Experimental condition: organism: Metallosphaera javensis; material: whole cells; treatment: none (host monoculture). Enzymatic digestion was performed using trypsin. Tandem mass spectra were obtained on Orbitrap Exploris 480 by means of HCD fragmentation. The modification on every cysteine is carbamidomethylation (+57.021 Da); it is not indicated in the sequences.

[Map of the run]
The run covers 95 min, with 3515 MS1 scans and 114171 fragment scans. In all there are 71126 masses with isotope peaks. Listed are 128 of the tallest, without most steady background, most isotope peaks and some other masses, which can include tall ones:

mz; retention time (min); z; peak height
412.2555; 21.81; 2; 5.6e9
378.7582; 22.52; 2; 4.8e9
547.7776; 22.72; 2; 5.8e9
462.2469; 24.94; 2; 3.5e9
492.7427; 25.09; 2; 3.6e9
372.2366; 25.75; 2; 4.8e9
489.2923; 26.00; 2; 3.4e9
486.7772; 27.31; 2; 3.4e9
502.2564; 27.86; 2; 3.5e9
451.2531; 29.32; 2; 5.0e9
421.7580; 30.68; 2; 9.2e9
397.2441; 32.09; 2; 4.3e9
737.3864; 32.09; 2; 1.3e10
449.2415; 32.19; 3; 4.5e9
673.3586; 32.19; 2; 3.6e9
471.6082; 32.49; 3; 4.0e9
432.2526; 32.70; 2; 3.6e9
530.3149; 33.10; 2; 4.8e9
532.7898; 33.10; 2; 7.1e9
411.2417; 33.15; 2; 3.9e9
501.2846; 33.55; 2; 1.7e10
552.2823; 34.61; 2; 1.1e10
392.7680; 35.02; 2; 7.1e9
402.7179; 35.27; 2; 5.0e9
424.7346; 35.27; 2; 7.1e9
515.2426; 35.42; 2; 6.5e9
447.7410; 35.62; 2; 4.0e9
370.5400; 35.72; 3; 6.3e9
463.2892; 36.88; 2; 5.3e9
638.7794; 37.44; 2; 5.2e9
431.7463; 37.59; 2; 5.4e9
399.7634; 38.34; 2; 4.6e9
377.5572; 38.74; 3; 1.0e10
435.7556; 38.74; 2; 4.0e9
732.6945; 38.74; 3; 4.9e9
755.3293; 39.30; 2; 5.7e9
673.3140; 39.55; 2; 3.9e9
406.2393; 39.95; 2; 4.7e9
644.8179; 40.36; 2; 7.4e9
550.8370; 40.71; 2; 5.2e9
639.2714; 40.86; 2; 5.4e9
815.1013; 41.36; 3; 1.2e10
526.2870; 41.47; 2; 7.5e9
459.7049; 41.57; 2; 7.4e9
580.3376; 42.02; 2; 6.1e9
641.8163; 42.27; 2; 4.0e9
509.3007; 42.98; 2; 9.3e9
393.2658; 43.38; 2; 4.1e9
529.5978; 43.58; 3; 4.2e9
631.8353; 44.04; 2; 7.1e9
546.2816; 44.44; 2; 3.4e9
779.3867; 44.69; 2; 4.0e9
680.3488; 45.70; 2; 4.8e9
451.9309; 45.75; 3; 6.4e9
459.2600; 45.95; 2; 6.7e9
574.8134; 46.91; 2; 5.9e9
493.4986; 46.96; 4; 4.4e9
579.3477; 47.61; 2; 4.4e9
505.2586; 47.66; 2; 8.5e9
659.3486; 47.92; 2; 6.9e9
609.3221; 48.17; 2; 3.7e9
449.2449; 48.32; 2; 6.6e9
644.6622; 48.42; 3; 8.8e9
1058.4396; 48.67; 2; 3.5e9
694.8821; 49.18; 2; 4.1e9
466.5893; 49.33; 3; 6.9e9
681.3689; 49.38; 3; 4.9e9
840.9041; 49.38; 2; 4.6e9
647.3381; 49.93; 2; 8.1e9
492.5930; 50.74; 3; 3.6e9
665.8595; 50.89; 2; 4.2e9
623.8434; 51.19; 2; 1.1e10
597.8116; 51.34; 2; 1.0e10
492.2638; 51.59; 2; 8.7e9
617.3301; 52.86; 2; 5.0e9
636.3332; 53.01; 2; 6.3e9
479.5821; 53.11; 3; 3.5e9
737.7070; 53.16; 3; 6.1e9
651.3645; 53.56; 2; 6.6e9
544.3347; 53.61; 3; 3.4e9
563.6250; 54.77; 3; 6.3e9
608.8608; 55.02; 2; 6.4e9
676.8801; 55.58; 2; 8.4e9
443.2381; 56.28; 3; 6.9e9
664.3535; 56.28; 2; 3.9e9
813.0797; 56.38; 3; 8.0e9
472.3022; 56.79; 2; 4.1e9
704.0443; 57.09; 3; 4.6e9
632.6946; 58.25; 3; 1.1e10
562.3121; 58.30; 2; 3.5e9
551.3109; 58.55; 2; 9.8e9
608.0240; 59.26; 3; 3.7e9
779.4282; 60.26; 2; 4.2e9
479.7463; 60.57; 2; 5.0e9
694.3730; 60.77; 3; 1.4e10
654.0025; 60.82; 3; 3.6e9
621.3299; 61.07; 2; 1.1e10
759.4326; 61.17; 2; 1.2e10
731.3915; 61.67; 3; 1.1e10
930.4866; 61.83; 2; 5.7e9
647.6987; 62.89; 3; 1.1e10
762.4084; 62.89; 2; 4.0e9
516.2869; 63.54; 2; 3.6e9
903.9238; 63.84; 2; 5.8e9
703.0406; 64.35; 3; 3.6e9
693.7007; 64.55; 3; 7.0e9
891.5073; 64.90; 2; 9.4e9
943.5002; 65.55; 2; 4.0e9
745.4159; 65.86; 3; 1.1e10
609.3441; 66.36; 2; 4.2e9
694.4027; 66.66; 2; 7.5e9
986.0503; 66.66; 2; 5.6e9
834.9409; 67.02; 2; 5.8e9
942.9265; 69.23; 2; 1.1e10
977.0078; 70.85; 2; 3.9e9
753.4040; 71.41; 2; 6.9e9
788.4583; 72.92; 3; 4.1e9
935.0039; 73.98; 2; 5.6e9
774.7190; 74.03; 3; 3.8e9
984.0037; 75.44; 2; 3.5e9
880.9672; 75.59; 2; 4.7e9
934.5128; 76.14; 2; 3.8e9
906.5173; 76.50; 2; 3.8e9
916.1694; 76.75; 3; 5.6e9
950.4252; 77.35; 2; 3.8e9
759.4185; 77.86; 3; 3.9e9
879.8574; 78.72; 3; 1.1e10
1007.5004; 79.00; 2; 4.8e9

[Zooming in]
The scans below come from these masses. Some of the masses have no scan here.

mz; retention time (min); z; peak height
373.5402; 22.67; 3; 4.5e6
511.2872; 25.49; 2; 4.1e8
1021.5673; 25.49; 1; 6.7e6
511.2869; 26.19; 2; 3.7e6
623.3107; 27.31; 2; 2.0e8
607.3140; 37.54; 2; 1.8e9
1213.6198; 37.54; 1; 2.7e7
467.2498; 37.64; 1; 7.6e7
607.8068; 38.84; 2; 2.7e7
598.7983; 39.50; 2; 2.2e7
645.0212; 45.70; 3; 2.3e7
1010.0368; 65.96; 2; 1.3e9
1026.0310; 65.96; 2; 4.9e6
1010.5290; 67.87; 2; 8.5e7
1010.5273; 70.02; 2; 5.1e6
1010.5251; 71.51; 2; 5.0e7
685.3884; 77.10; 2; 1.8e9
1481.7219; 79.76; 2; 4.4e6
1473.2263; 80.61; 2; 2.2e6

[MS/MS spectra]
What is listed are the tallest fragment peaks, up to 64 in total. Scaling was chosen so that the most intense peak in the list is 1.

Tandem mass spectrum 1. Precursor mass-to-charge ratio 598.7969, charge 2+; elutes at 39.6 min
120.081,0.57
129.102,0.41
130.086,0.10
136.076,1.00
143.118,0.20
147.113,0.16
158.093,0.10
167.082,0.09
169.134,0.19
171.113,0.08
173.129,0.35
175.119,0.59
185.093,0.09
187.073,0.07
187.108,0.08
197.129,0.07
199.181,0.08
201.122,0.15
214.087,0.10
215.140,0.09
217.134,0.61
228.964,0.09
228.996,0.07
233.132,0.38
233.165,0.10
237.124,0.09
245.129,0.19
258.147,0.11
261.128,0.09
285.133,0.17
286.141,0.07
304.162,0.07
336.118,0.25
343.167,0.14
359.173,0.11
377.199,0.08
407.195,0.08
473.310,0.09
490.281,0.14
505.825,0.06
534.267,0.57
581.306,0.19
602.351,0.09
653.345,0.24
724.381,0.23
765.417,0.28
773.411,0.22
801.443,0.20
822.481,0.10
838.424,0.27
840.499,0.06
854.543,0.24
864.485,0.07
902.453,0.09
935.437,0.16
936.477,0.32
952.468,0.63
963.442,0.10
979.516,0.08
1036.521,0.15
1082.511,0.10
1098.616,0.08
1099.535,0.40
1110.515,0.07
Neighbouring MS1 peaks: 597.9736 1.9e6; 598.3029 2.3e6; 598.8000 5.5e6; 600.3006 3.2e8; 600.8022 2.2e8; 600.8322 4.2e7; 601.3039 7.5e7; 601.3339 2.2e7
Peptide call: PFNNAYIMAR
Certainty: 99%
Ion assignments: Imm-F (120.081); Imm-Y (136.076); y1-NH3 (158.093); y1 (175.119); a2 (217.134); b2 (245.129); b3 (359.173); y3 (377.199); y4 (490.281); y5 (653.345); y6 (724.381); y7 (838.424); y8-NH3 (935.437); y8 (952.468); y9-NH3 (1082.511); y9 (1099.535)

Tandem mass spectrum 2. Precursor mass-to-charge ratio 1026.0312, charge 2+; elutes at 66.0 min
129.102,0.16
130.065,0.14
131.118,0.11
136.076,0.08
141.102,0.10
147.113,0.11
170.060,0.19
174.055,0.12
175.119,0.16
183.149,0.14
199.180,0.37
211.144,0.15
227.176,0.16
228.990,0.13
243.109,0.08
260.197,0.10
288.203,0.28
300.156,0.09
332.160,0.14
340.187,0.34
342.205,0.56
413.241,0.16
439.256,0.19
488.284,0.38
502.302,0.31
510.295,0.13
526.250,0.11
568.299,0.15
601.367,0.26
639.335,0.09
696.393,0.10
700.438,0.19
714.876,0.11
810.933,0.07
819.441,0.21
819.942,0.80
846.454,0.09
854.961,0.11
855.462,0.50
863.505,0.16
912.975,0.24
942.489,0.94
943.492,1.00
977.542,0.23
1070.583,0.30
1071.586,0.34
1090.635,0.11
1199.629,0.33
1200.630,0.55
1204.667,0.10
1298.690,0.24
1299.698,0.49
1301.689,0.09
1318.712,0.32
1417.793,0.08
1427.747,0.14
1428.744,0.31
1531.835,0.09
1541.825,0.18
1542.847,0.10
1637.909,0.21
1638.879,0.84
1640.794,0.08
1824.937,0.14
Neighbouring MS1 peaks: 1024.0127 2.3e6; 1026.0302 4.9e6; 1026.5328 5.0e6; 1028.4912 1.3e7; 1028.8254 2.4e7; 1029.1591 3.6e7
Peptide call: LW[Dioxidation]STNVNNLNYVVNQIK
Certainty: 90%
Ion assignments: y1-H2O (129.102); Imm-Y (136.076); y1 (147.113); y2 (260.197); b2 (332.160); y4 (502.302); y5 (601.367); y6 (700.438); y7 (863.505); y8 (977.542); y9 (1090.635); y10 (1204.667); y11-NH3 (1301.689); y11 (1318.712); y12 (1417.793); y13 (1531.835)

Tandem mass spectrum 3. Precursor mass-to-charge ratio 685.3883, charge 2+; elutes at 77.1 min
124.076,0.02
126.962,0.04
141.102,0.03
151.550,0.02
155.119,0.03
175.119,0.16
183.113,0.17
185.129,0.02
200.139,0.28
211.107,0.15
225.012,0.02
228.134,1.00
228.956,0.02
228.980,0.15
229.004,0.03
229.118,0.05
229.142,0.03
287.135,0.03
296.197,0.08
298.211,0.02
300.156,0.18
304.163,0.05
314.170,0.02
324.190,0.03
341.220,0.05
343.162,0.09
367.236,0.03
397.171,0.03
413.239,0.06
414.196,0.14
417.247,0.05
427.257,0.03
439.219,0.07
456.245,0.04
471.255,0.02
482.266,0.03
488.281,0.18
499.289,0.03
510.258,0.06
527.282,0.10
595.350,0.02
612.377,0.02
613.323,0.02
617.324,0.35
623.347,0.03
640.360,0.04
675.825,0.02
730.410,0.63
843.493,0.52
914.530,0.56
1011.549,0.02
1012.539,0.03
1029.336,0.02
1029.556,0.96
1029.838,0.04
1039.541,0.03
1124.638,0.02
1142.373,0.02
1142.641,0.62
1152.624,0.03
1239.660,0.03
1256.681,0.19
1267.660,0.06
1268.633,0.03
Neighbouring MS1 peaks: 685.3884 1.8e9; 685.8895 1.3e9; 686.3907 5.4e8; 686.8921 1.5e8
Peptide call: INIDALIEALER
Certainty: 99%
Ion assignments: y1 (175.119); internal AL (185.129); a2 (200.139); b2-NH3 (211.107); b2 (228.134); internal ID (229.118); y2-NH3 (287.135); internal ALI (298.211); internal IDA (300.156); y2 (304.163); internal IEA (314.170); b3-NH3 (324.190); b3 (341.220); internal NID (343.162); internal IDAL (413.239); internal NIDA (414.196); y3 (417.247); internal ALIE (427.257); b4-NH3 (439.219); b4 (456.245); y4-NH3 (471.255); y4 (488.281); a5 (499.289); b5-NH3 (510.258); b5 (527.282); y5 (617.324); b6 (640.360); y6 (730.410); y7 (843.493); y8 (914.530); y9-H2O (1011.549); y9-NH3 (1012.539); y9 (1029.556); y10-H2O (1124.638); y10 (1142.641); y11-NH3 (1239.660); y11 (1256.681)

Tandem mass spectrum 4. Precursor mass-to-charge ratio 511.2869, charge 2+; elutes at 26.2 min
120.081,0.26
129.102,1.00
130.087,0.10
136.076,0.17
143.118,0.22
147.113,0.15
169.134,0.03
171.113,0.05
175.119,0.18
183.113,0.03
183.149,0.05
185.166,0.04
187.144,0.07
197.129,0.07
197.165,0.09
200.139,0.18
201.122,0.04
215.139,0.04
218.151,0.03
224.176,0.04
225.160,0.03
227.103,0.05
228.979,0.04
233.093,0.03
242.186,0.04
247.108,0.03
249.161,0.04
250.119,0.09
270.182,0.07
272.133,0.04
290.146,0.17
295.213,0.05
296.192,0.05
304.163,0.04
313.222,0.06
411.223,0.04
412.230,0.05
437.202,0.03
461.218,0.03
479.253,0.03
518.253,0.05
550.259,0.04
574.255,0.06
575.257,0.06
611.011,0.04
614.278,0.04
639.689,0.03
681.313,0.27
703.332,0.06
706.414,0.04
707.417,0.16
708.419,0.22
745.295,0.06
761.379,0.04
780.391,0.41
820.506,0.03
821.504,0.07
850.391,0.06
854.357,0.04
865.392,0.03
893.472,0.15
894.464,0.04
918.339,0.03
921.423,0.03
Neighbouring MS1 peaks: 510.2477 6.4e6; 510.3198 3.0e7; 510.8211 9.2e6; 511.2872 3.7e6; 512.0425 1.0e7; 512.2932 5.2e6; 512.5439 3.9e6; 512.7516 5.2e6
Peptide call: KIVYIDDR
Certainty: 99%
Ion assignments: Imm-Y (136.076); y1 (175.119); b2-H2O (224.176); b2-NH3 (225.160); b2 (242.186); y2-H2O (272.133); y2 (290.146); y4 (518.253); y5 (681.313); y6 (780.391); y7 (893.472)

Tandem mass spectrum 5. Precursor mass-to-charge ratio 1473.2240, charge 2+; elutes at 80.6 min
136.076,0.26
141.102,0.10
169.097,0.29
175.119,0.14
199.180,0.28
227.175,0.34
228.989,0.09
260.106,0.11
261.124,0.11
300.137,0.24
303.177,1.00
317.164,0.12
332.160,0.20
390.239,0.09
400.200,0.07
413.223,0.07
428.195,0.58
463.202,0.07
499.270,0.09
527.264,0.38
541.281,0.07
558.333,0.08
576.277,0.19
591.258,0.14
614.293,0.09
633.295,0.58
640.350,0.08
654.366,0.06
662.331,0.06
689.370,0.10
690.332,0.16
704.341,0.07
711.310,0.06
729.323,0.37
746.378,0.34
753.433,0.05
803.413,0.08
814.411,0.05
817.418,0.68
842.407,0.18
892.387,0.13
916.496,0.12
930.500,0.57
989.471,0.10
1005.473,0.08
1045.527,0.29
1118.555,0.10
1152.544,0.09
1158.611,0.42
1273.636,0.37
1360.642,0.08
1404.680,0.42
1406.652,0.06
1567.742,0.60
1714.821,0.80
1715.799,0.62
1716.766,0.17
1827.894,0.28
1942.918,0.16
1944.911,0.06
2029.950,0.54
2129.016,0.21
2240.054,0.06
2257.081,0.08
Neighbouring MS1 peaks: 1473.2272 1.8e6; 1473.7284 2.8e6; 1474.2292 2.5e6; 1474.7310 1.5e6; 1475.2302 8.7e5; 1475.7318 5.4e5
Peptide call: LIYPAMQVSDIFYMDLDIALGGTDQR
Certainty: 99%
Ion assignments: Imm-Y (136.076); internal PA-CO (141.102); internal PA (169.097); y1 (175.119); a2 (199.180); b2 (227.175); internal MQ (260.106); internal YP (261.124); internal PAM (300.137); y2 (303.177); internal YPA (332.160); b3 (390.239); internal PAMQ (428.195); internal YPAM (463.202); internal PAMQV (527.264); b5 (558.333); y5 (576.277); internal PAMQVS (614.293); y6 (633.295); b6 (689.370); y7 (746.378); b8 (916.496); y9 (930.500); y10 (1045.527); b10 (1118.555); y11 (1158.611); y12 (1273.636); y13 (1404.680); y14 (1567.742); y15 (1714.821); y16 (1827.894); y17 (1942.918); y18 (2029.950); b18 (2129.016); y20-NH3 (2240.054); y20 (2257.081)

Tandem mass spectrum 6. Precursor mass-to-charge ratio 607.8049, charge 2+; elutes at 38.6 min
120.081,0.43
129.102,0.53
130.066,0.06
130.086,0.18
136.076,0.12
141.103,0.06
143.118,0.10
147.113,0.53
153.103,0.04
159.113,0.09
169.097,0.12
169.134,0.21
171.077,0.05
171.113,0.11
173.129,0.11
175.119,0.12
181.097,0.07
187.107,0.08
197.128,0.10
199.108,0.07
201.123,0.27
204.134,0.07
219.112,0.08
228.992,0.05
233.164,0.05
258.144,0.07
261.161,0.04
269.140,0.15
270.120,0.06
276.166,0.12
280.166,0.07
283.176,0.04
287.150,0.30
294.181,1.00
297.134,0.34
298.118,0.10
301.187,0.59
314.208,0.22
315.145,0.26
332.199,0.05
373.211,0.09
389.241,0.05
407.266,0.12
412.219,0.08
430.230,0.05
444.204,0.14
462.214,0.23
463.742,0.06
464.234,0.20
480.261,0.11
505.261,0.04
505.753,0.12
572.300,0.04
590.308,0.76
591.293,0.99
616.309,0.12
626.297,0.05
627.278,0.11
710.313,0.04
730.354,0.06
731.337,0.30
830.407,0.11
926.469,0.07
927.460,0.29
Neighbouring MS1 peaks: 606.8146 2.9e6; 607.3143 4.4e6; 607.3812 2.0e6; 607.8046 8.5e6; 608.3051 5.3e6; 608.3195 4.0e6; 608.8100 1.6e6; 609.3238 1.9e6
Peptide call: VSTPVN[Deamidated]WEPGK
Certainty: 98%
Ion assignments: y1-H2O (129.102); y1-NH3 (130.086); y1 (147.113); a2 (159.113); b2-H2O (169.097); b2 (187.107); y2 (204.134); y3-H2O (283.176); y3 (301.187); y4-H2O (412.219); y4 (430.230); y8++ (464.234); y9-H2O++ (505.753); y5 (616.309); internal PVN[Deamidated]WE (627.278); y6 (731.337); y7 (830.407); y8 (927.460)

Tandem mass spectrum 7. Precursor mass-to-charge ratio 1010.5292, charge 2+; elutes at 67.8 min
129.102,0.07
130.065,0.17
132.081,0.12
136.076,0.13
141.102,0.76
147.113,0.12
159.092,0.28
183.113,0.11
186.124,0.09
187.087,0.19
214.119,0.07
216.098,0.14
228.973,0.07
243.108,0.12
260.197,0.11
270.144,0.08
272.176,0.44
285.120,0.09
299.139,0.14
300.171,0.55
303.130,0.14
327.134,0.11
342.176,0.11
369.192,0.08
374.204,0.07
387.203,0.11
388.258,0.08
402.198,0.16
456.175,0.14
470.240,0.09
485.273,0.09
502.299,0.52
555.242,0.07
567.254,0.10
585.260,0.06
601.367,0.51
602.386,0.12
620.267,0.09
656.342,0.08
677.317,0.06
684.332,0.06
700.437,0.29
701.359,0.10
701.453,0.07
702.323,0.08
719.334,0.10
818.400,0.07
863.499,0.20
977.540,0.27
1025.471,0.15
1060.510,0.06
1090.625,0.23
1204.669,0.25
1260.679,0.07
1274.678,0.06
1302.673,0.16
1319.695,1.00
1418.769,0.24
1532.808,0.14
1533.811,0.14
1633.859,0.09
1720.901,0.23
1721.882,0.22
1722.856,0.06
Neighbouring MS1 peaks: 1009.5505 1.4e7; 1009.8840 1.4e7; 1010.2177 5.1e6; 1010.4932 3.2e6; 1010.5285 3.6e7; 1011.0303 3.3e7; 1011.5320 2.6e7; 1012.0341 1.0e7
Against scan 2, the neutral mass is about 31.00 Da lighter. Shared peaks include that scan's y2, y4, y5, y6, y7, y8, y9 and y10.
Peptide call: LWSTNVN[Deamidated]NLNYVVNQIK
Certainty: 95%
Ion assignments: y1-H2O (129.102); Imm-Y (136.076); y1 (147.113); Imm-W (159.092); internal NV-CO (186.124); internal NV (214.119); internal TN (216.098); internal NQ (243.108); y2 (260.197); a2 (272.176); internal STN-H2O (285.120); b2 (300.171); internal STN (303.130); internal NLN (342.176); b3-H2O (369.192); b3 (387.203); y3 (388.258); internal STNV (402.198); b4-H2O (470.240); y4-NH3 (485.273); y4 (502.299); y5 (601.367); b6-NH3 (684.332); y6 (700.437); b6 (701.359); y7 (863.499); y8 (977.540); y9 (1090.625); y10 (1204.669); y11-NH3 (1302.673); y11 (1319.695); y12 (1418.769); y13 (1532.808); y13 isotope (1533.811); y14 (1633.859); y15 (1720.901)

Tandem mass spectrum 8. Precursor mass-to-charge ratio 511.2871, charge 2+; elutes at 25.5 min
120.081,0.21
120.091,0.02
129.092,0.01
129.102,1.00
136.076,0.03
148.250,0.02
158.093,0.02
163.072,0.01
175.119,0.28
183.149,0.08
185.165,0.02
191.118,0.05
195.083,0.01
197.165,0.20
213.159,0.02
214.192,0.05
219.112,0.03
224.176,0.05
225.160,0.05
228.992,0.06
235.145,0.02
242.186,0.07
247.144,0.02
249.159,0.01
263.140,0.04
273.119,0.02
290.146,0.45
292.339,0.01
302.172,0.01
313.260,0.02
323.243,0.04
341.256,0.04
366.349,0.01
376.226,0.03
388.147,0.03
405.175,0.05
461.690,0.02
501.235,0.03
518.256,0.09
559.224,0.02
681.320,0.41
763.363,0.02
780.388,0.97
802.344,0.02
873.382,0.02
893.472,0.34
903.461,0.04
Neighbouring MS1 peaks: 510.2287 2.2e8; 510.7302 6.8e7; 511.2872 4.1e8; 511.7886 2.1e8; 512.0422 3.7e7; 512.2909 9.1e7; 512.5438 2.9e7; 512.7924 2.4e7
The same precursor as scan 4. Recurring here: scan 4's b2, y1, y2, y4, y5, y6 and y7.
Peptide call: KIVYIDDR
Certainty: 99%
Ion assignments: Imm-Y (136.076); y1-NH3 (158.093); y1 (175.119); internal IV-CO (185.165); internal IV (213.159); a2 (214.192); b2-H2O (224.176); b2-NH3 (225.160); internal VY-CO (235.145); b2 (242.186); internal VY (263.140); y2-NH3 (273.119); y2 (290.146); a3 (313.260); b3-H2O (323.243); b3 (341.256); y3-NH3 (388.147); y3 (405.175); y4-NH3 (501.235); y4 (518.256); y5 (681.320); y6-NH3 (763.363); y6 (780.388); y7 (893.472)

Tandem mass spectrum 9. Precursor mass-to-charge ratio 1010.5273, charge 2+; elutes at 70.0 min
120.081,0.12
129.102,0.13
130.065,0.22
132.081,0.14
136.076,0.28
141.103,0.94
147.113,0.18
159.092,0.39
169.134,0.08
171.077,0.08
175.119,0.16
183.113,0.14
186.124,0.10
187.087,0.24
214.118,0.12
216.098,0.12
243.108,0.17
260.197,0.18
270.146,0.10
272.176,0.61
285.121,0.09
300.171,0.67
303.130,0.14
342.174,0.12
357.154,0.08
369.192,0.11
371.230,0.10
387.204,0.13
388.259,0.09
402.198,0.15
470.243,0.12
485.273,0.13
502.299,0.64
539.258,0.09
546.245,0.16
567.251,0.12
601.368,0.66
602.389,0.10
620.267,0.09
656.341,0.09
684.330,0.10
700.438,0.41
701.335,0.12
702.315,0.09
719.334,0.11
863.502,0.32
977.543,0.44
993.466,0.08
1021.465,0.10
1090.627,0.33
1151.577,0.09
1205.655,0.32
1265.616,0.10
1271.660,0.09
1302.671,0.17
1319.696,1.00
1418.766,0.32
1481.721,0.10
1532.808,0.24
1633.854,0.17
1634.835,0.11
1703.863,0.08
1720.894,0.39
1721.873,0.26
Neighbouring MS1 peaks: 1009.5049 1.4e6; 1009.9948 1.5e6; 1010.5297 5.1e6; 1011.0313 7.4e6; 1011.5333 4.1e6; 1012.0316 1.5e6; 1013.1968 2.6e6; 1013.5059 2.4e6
The same precursor as scan 7, but 2 min later. A modification may sit on another residue here, which would move the fragments between the two sites. The peaks in common include scan 7's y7, y8, y9, y11, y12, y13, y14 and y15.
Peptide call: LWSTNVNN[Deamidated]LNYVVNQIK
Certainty: 98%
Ion assignments: y1-H2O (129.102); Imm-Y (136.076); y1 (147.113); Imm-W (159.092); internal NV-CO (186.124); internal NV (214.118); internal TN (216.098); internal NQ (243.108); y2 (260.197); a2 (272.176); internal STN-H2O (285.121); b2 (300.171); internal STN (303.130); b3-H2O (369.192); y3-NH3 (371.230); b3 (387.204); y3 (388.259); internal STNV (402.198); b4-H2O (470.243); y4-NH3 (485.273); y4 (502.299); y5 (601.368); b6-NH3 (684.330); y6 (700.438); y7 (863.502); y8 (977.543); y9 (1090.627); y10 (1205.655); y11-NH3 (1302.671); y11 (1319.696); y12 (1418.766); y13 (1532.808); y14 (1633.854); y15-NH3 (1703.863); y15 (1720.894)

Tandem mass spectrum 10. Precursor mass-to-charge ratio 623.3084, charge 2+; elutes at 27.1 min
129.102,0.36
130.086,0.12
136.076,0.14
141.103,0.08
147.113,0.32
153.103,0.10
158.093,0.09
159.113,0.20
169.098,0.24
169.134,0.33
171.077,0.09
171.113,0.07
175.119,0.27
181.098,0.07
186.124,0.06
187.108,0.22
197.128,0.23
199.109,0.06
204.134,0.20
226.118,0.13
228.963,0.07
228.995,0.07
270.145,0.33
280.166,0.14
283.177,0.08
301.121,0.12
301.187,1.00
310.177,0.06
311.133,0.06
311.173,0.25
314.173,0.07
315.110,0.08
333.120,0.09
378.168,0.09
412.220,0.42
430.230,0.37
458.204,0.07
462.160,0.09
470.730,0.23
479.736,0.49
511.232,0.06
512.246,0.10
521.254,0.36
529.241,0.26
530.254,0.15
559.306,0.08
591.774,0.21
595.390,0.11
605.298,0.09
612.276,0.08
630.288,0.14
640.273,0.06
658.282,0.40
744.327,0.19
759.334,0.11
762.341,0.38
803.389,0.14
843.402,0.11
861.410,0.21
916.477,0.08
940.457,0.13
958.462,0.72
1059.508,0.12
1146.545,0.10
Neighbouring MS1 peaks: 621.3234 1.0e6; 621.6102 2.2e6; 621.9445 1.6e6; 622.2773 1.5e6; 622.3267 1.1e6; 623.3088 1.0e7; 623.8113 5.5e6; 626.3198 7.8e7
Compared with scan 6, this peptide measures about 31.01 Da heavier. Shared peaks include scan 6's b2, y1, y2, y3 and y4. Shifted by that mass, divided by the ion's charge: that scan's y6 to 762.341, y7 to 861.410, y8 to 958.462, y8++ to 479.736.
Peptide call: VSTPVNW[Dioxidation]EPGK
Certainty: 90%
Ion assignments: y1-H2O (129.102); y1-NH3 (130.086); y1 (147.113); a2 (159.113); b2-H2O (169.098); internal PV-CO (169.134); internal TP-CO (171.113); internal TP-H2O (181.098); y2-H2O (186.124); b2 (187.108); internal PV (197.128); internal TP (199.109); y2 (204.134); b3-H2O (270.145); y3-H2O (283.177); y3 (301.187); internal PVN (311.173); internal NW[Dioxidation] (333.120); y4-H2O (412.220); y4 (430.230); internal NW[Dioxidation]E (462.160); y8-H2O++ (470.730); y8++ (479.736); y9-H2O++ (521.254); internal PVNW[Dioxidation] (529.241); y9++ (530.254); y5-H2O (630.288); internal PVNW[Dioxidation]E (658.282); y6-H2O (744.327); y6 (762.341); y7-H2O (843.402); y7 (861.410); y8-H2O (940.457); y8 (958.462); y9 (1059.508); y10 (1146.545)

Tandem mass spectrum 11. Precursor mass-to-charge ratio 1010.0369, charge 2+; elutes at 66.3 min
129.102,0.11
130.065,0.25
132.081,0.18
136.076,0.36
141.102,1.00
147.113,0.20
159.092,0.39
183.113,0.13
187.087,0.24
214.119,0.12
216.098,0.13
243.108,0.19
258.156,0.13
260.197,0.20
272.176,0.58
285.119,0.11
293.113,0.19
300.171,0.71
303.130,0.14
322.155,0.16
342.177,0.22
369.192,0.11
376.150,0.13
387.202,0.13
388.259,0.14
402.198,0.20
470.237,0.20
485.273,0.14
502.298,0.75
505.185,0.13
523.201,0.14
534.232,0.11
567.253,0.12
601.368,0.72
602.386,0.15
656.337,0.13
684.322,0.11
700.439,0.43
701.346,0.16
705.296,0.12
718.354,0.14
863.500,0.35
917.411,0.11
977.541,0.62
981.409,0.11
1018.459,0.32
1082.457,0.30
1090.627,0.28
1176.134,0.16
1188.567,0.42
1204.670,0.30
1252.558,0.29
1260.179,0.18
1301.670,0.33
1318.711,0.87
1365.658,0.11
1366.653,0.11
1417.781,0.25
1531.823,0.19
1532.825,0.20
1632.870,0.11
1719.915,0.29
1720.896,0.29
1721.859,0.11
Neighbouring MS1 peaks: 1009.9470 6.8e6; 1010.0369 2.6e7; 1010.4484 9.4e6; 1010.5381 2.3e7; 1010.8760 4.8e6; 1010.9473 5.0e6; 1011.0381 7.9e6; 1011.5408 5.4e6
Against scan 9, this peptide measures about 0.98 Da lighter. Shared peaks include scan 9's y2, y3, y4, y5, y6, y7, y8 and y9. Moved by the same mass: that scan's y10 to 1204.670, y11 to 1318.711, y12 to 1417.781, y13 to 1531.823, y14 to 1632.870.
Peptide call: LWSTNVNNLNYVVNQIK
Certainty: 99%
Ion assignments: y1-H2O (129.102); Imm-Y (136.076); y1 (147.113); Imm-W (159.092); internal NV (214.119); internal TN (216.098); internal NQ (243.108); y2 (260.197); a2 (272.176); internal STN-H2O (285.119); b2 (300.171); internal STN (303.130); internal NNL (342.177); b3-H2O (369.192); b3 (387.202); y3 (388.259); internal STNV (402.198); b4-H2O (470.237); y4-NH3 (485.273); y4 (502.298); y5 (601.368); y6 (700.439); y7 (863.500); y8 (977.541); y9 (1090.627); y10 (1204.670); y11 (1318.711); y12 (1417.781); y13 (1531.823); y13 isotope (1532.825); y14 (1632.870); y15 (1719.915)
Likely co-fragmented peptide: ETYEMLGITFEGNPDM[Oxidation]R, charge 2, m/z 1009.95; its peaks: y2 (322.155); b4 (523.201); y4 (534.232); y6 (705.296); y8 (981.409); y9 (1082.457); y11 (1252.558)

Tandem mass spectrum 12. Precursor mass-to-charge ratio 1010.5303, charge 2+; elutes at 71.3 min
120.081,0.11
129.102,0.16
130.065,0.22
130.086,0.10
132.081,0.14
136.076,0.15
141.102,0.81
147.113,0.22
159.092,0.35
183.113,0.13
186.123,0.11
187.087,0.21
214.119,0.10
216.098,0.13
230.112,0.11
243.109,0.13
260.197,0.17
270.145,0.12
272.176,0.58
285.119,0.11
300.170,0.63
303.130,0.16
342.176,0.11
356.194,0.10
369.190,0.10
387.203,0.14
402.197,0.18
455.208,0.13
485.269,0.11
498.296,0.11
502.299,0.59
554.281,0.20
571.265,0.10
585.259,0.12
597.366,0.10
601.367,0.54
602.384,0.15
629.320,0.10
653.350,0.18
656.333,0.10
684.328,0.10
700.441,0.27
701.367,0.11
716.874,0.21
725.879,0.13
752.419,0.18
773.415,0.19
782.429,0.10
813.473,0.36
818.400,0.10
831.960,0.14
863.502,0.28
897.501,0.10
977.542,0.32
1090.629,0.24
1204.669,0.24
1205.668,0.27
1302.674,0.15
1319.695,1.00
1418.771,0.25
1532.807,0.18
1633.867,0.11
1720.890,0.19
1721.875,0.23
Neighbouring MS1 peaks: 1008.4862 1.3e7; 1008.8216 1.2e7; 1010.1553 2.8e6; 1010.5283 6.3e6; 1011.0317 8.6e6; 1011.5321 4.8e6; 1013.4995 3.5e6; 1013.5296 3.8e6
Same precursor as scan 7, but 3 min later. Recurring here: scan 7's y8, y9, y10, y11, y12, y13, y14 and y15.
Peptide call: LWSTNVN[Deamidated]NLNYVVNQIK
Certainty: 65%
Close rivals: LWSTNVNN[Deamidated]LNYVVNQIK 35%
The doubt is over which residue is modified.
Ion assignments for the leading candidate: y1-H2O (129.102); y1-NH3 (130.086); Imm-Y (136.076); y1 (147.113); Imm-W (159.092); internal NV-CO (186.123); internal NV (214.119); internal TN (216.098); internal NQ (243.109); y2 (260.197); a2 (272.176); internal STN-H2O (285.119); b2 (300.170); internal STN (303.130); internal NLN (342.176); internal NQI (356.194); b3-H2O (369.190); b3 (387.203); internal STNV (402.197); y4-NH3 (485.269); y4 (502.299); y5 (601.367); y6 (700.441); b6 (701.367); y7 (863.502); y8 (977.542); y9 (1090.629); y10 (1204.669); y10 isotope (1205.668); y11-NH3 (1302.674); y11 (1319.695); y12 (1418.771); y13 (1532.807); y14 (1633.867); y15 (1720.890)

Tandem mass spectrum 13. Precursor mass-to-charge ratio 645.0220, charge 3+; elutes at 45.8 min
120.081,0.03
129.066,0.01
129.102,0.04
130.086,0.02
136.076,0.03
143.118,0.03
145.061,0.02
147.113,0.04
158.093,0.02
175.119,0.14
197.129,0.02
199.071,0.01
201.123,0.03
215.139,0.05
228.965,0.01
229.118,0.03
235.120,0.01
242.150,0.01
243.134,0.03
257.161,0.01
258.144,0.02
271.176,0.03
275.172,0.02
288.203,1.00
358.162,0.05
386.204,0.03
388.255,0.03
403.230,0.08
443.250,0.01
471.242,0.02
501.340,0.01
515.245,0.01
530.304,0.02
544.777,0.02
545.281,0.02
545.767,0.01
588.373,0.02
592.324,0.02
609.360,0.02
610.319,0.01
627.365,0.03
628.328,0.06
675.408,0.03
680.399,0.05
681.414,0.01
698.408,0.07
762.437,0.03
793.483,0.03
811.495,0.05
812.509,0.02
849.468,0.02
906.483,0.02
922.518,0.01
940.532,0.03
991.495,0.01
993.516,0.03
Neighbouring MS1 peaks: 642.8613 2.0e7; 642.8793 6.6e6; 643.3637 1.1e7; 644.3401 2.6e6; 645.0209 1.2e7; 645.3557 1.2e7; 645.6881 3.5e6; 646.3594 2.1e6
Peptide call: EILK[Methyl]EAIESGSSSSILQK
Certainty: 65%
Close rivals: EILKE[Methyl]AIESGSSSSILQK 20%; something unlisted 15%
The doubt is over which residue is modified.
Ion assignments for the leading candidate: y1-H2O (129.102); y1-NH3 (130.086); y1 (147.113); a2 (215.139); b2 (243.134); y2-H2O (257.161); y2-NH3 (258.144); y2 (275.172); y3 (388.255); y4 (501.340); y5 (588.373); b5-H2O (609.360); b5 (627.365); y6 (675.408); b6-H2O (680.399); b6 (698.408); y7 (762.437); b7-H2O (793.483); b7 (811.495); y8 (849.468); y9 (906.483); b8-H2O (922.518); b8 (940.532); y10 (993.516)

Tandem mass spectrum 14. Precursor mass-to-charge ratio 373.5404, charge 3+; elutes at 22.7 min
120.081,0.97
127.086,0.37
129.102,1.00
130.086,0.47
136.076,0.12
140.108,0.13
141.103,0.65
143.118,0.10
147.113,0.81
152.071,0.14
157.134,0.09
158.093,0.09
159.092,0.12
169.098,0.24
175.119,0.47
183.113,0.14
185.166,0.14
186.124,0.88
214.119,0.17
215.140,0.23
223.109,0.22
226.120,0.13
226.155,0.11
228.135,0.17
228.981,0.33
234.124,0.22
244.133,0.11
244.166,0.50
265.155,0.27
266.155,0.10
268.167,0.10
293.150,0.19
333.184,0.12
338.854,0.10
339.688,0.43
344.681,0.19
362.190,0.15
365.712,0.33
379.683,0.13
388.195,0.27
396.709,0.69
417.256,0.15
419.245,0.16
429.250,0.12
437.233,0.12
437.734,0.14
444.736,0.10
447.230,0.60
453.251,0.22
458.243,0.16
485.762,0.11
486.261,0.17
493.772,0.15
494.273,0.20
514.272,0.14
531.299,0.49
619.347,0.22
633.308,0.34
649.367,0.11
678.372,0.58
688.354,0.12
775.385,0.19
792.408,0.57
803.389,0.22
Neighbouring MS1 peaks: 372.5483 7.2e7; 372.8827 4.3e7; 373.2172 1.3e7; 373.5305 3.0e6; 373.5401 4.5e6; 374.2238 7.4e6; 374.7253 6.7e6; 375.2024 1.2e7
Peptide call: NVINFNNKR
Certainty: 99%
Ion assignments: Imm-F (120.081); y1-NH3 (158.093); y1 (175.119); a2 (186.124); b2 (214.119); y4++ (266.155); y5++ (339.688); y6-NH3++ (388.195); y6++ (396.709); y3 (417.256); y7-NH3++ (444.736); y7++ (453.251); y8-NH3++ (494.273); y4-NH3 (514.272); y4 (531.299); y5 (678.372); y6-NH3 (775.385); y6 (792.408)

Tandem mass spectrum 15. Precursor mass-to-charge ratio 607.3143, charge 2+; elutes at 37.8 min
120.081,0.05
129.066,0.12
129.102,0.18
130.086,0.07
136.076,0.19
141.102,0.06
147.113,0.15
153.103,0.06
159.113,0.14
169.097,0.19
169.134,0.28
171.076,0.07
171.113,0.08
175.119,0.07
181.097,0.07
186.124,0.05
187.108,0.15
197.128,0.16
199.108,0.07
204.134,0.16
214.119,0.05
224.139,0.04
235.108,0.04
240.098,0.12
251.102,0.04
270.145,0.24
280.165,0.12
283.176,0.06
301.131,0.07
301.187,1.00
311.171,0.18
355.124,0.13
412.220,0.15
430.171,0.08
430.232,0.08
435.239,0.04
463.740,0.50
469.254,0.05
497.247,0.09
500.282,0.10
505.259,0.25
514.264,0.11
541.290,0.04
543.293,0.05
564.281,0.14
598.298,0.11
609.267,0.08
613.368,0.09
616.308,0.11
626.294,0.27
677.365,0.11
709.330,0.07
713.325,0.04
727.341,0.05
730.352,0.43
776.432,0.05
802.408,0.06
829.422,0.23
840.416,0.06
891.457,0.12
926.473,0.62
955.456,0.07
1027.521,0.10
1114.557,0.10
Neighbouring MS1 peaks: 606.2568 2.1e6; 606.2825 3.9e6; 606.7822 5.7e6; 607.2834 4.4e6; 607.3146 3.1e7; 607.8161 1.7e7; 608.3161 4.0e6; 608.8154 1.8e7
Compared with scan 6, the neutral mass is about 0.98 Da lighter. Recurring here: that scan's b2, y1, y2, y3, y4 and y5. Shifted by that mass, divided by the ion's charge: that scan's y6 to 730.352, y7 to 829.422, y8 to 926.473, y8++ to 463.740.
Peptide call: VSTPVNWEPGK
Certainty: 99%
Ion assignments: y1-H2O (129.102); y1-NH3 (130.086); y1 (147.113); a2 (159.113); b2-H2O (169.097); internal PV-CO (169.134); internal TP-CO (171.113); internal TP-H2O (181.097); y2-H2O (186.124); b2 (187.108); internal PV (197.128); internal TP (199.108); y2 (204.134); internal VN (214.119); b3-H2O (270.145); y3-H2O (283.176); internal NW (301.131); y3 (301.187); internal PVN (311.171); y4-H2O (412.220); internal NWE (430.171); y4 (430.232); y8++ (463.740); internal PVNW (497.247); y9-H2O++ (505.259); y9++ (514.264); y5 (616.308); internal PVNWE (626.294); y6-NH3 (713.325); y6 (730.352); y7 (829.422); y8 (926.473); y9 (1027.521); y10 (1114.557)

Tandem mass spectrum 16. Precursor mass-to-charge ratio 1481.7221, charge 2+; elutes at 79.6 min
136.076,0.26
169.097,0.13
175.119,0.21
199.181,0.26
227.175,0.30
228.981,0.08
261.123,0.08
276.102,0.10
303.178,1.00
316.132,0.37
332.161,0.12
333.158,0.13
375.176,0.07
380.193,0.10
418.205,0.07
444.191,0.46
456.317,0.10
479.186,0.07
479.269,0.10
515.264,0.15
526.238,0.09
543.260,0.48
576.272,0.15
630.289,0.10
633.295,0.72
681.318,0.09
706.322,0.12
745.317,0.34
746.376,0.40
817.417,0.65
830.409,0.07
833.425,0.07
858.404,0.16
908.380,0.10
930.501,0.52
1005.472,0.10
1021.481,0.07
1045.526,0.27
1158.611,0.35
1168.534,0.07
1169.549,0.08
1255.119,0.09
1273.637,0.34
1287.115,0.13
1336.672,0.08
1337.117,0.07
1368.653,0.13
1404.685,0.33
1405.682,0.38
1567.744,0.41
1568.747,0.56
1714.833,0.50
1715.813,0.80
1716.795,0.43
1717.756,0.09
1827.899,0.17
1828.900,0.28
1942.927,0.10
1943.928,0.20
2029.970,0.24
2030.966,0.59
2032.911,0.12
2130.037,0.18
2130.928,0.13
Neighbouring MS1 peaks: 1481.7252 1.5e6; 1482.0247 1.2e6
Peptide call: LIYPAM[Oxidation]QVSDIFYMDLDIALGGTDQR selected as M+1
Certainty: 95%
Ion assignments: Imm-Y (136.076); internal PA (169.097); y1 (175.119); a2 (199.181); b2 (227.175); internal YP (261.123); internal M[Oxidation]Q (276.102); y2 (303.178); internal PAM[Oxidation] (316.132); internal YPA (332.161); y3 (418.205); internal PAM[Oxidation]Q (444.191); internal PAM[Oxidation]QV (543.260); y5 (576.272); internal PAM[Oxidation]QVS (630.289); y6 (633.295); y7 (746.376); y8 (817.417); b7 (833.425); y9 (930.501); y10 (1045.526); y11 (1158.611); y12 (1273.637); y13 (1404.685); y13 isotope (1405.682); y14 (1567.744); y14 isotope (1568.747); y16 (1827.899); y16 isotope (1828.900); y17 (1942.927); y17 isotope (1943.928); y18 (2029.970); y18 isotope (2030.966)

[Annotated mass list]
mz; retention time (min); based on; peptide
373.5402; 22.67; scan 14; NVINFNNKR
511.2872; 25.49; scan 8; KIVYIDDR
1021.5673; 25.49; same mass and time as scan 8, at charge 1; KIVYIDDR
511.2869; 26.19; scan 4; KIVYIDDR
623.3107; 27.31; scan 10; VSTPVNW[Dioxidation]EPGK
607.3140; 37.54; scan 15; VSTPVNWEPGK
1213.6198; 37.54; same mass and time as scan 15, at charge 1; VSTPVNWEPGK
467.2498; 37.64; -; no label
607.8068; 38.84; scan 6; VSTPVN[Deamidated]WEPGK
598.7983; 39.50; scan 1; PFNNAYIMAR
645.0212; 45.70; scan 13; EILK[Methyl]EAIESGSSSSILQK (site uncertain)
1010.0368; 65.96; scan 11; LWSTNVNNLNYVVNQIK
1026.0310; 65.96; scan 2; LW[Dioxidation]STNVNNLNYVVNQIK
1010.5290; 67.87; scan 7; LWSTNVN[Deamidated]NLNYVVNQIK
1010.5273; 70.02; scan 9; LWSTNVNN[Deamidated]LNYVVNQIK
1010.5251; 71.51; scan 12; LWSTNVN[Deamidated]NLNYVVNQIK (site uncertain)
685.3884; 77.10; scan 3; INIDALIEALER
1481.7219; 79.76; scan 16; LIYPAM[Oxidation]QVSDIFYMDLDIALGGTDQR selected as M+1
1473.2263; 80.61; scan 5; LIYPAMQVSDIFYMDLDIALGGTDQR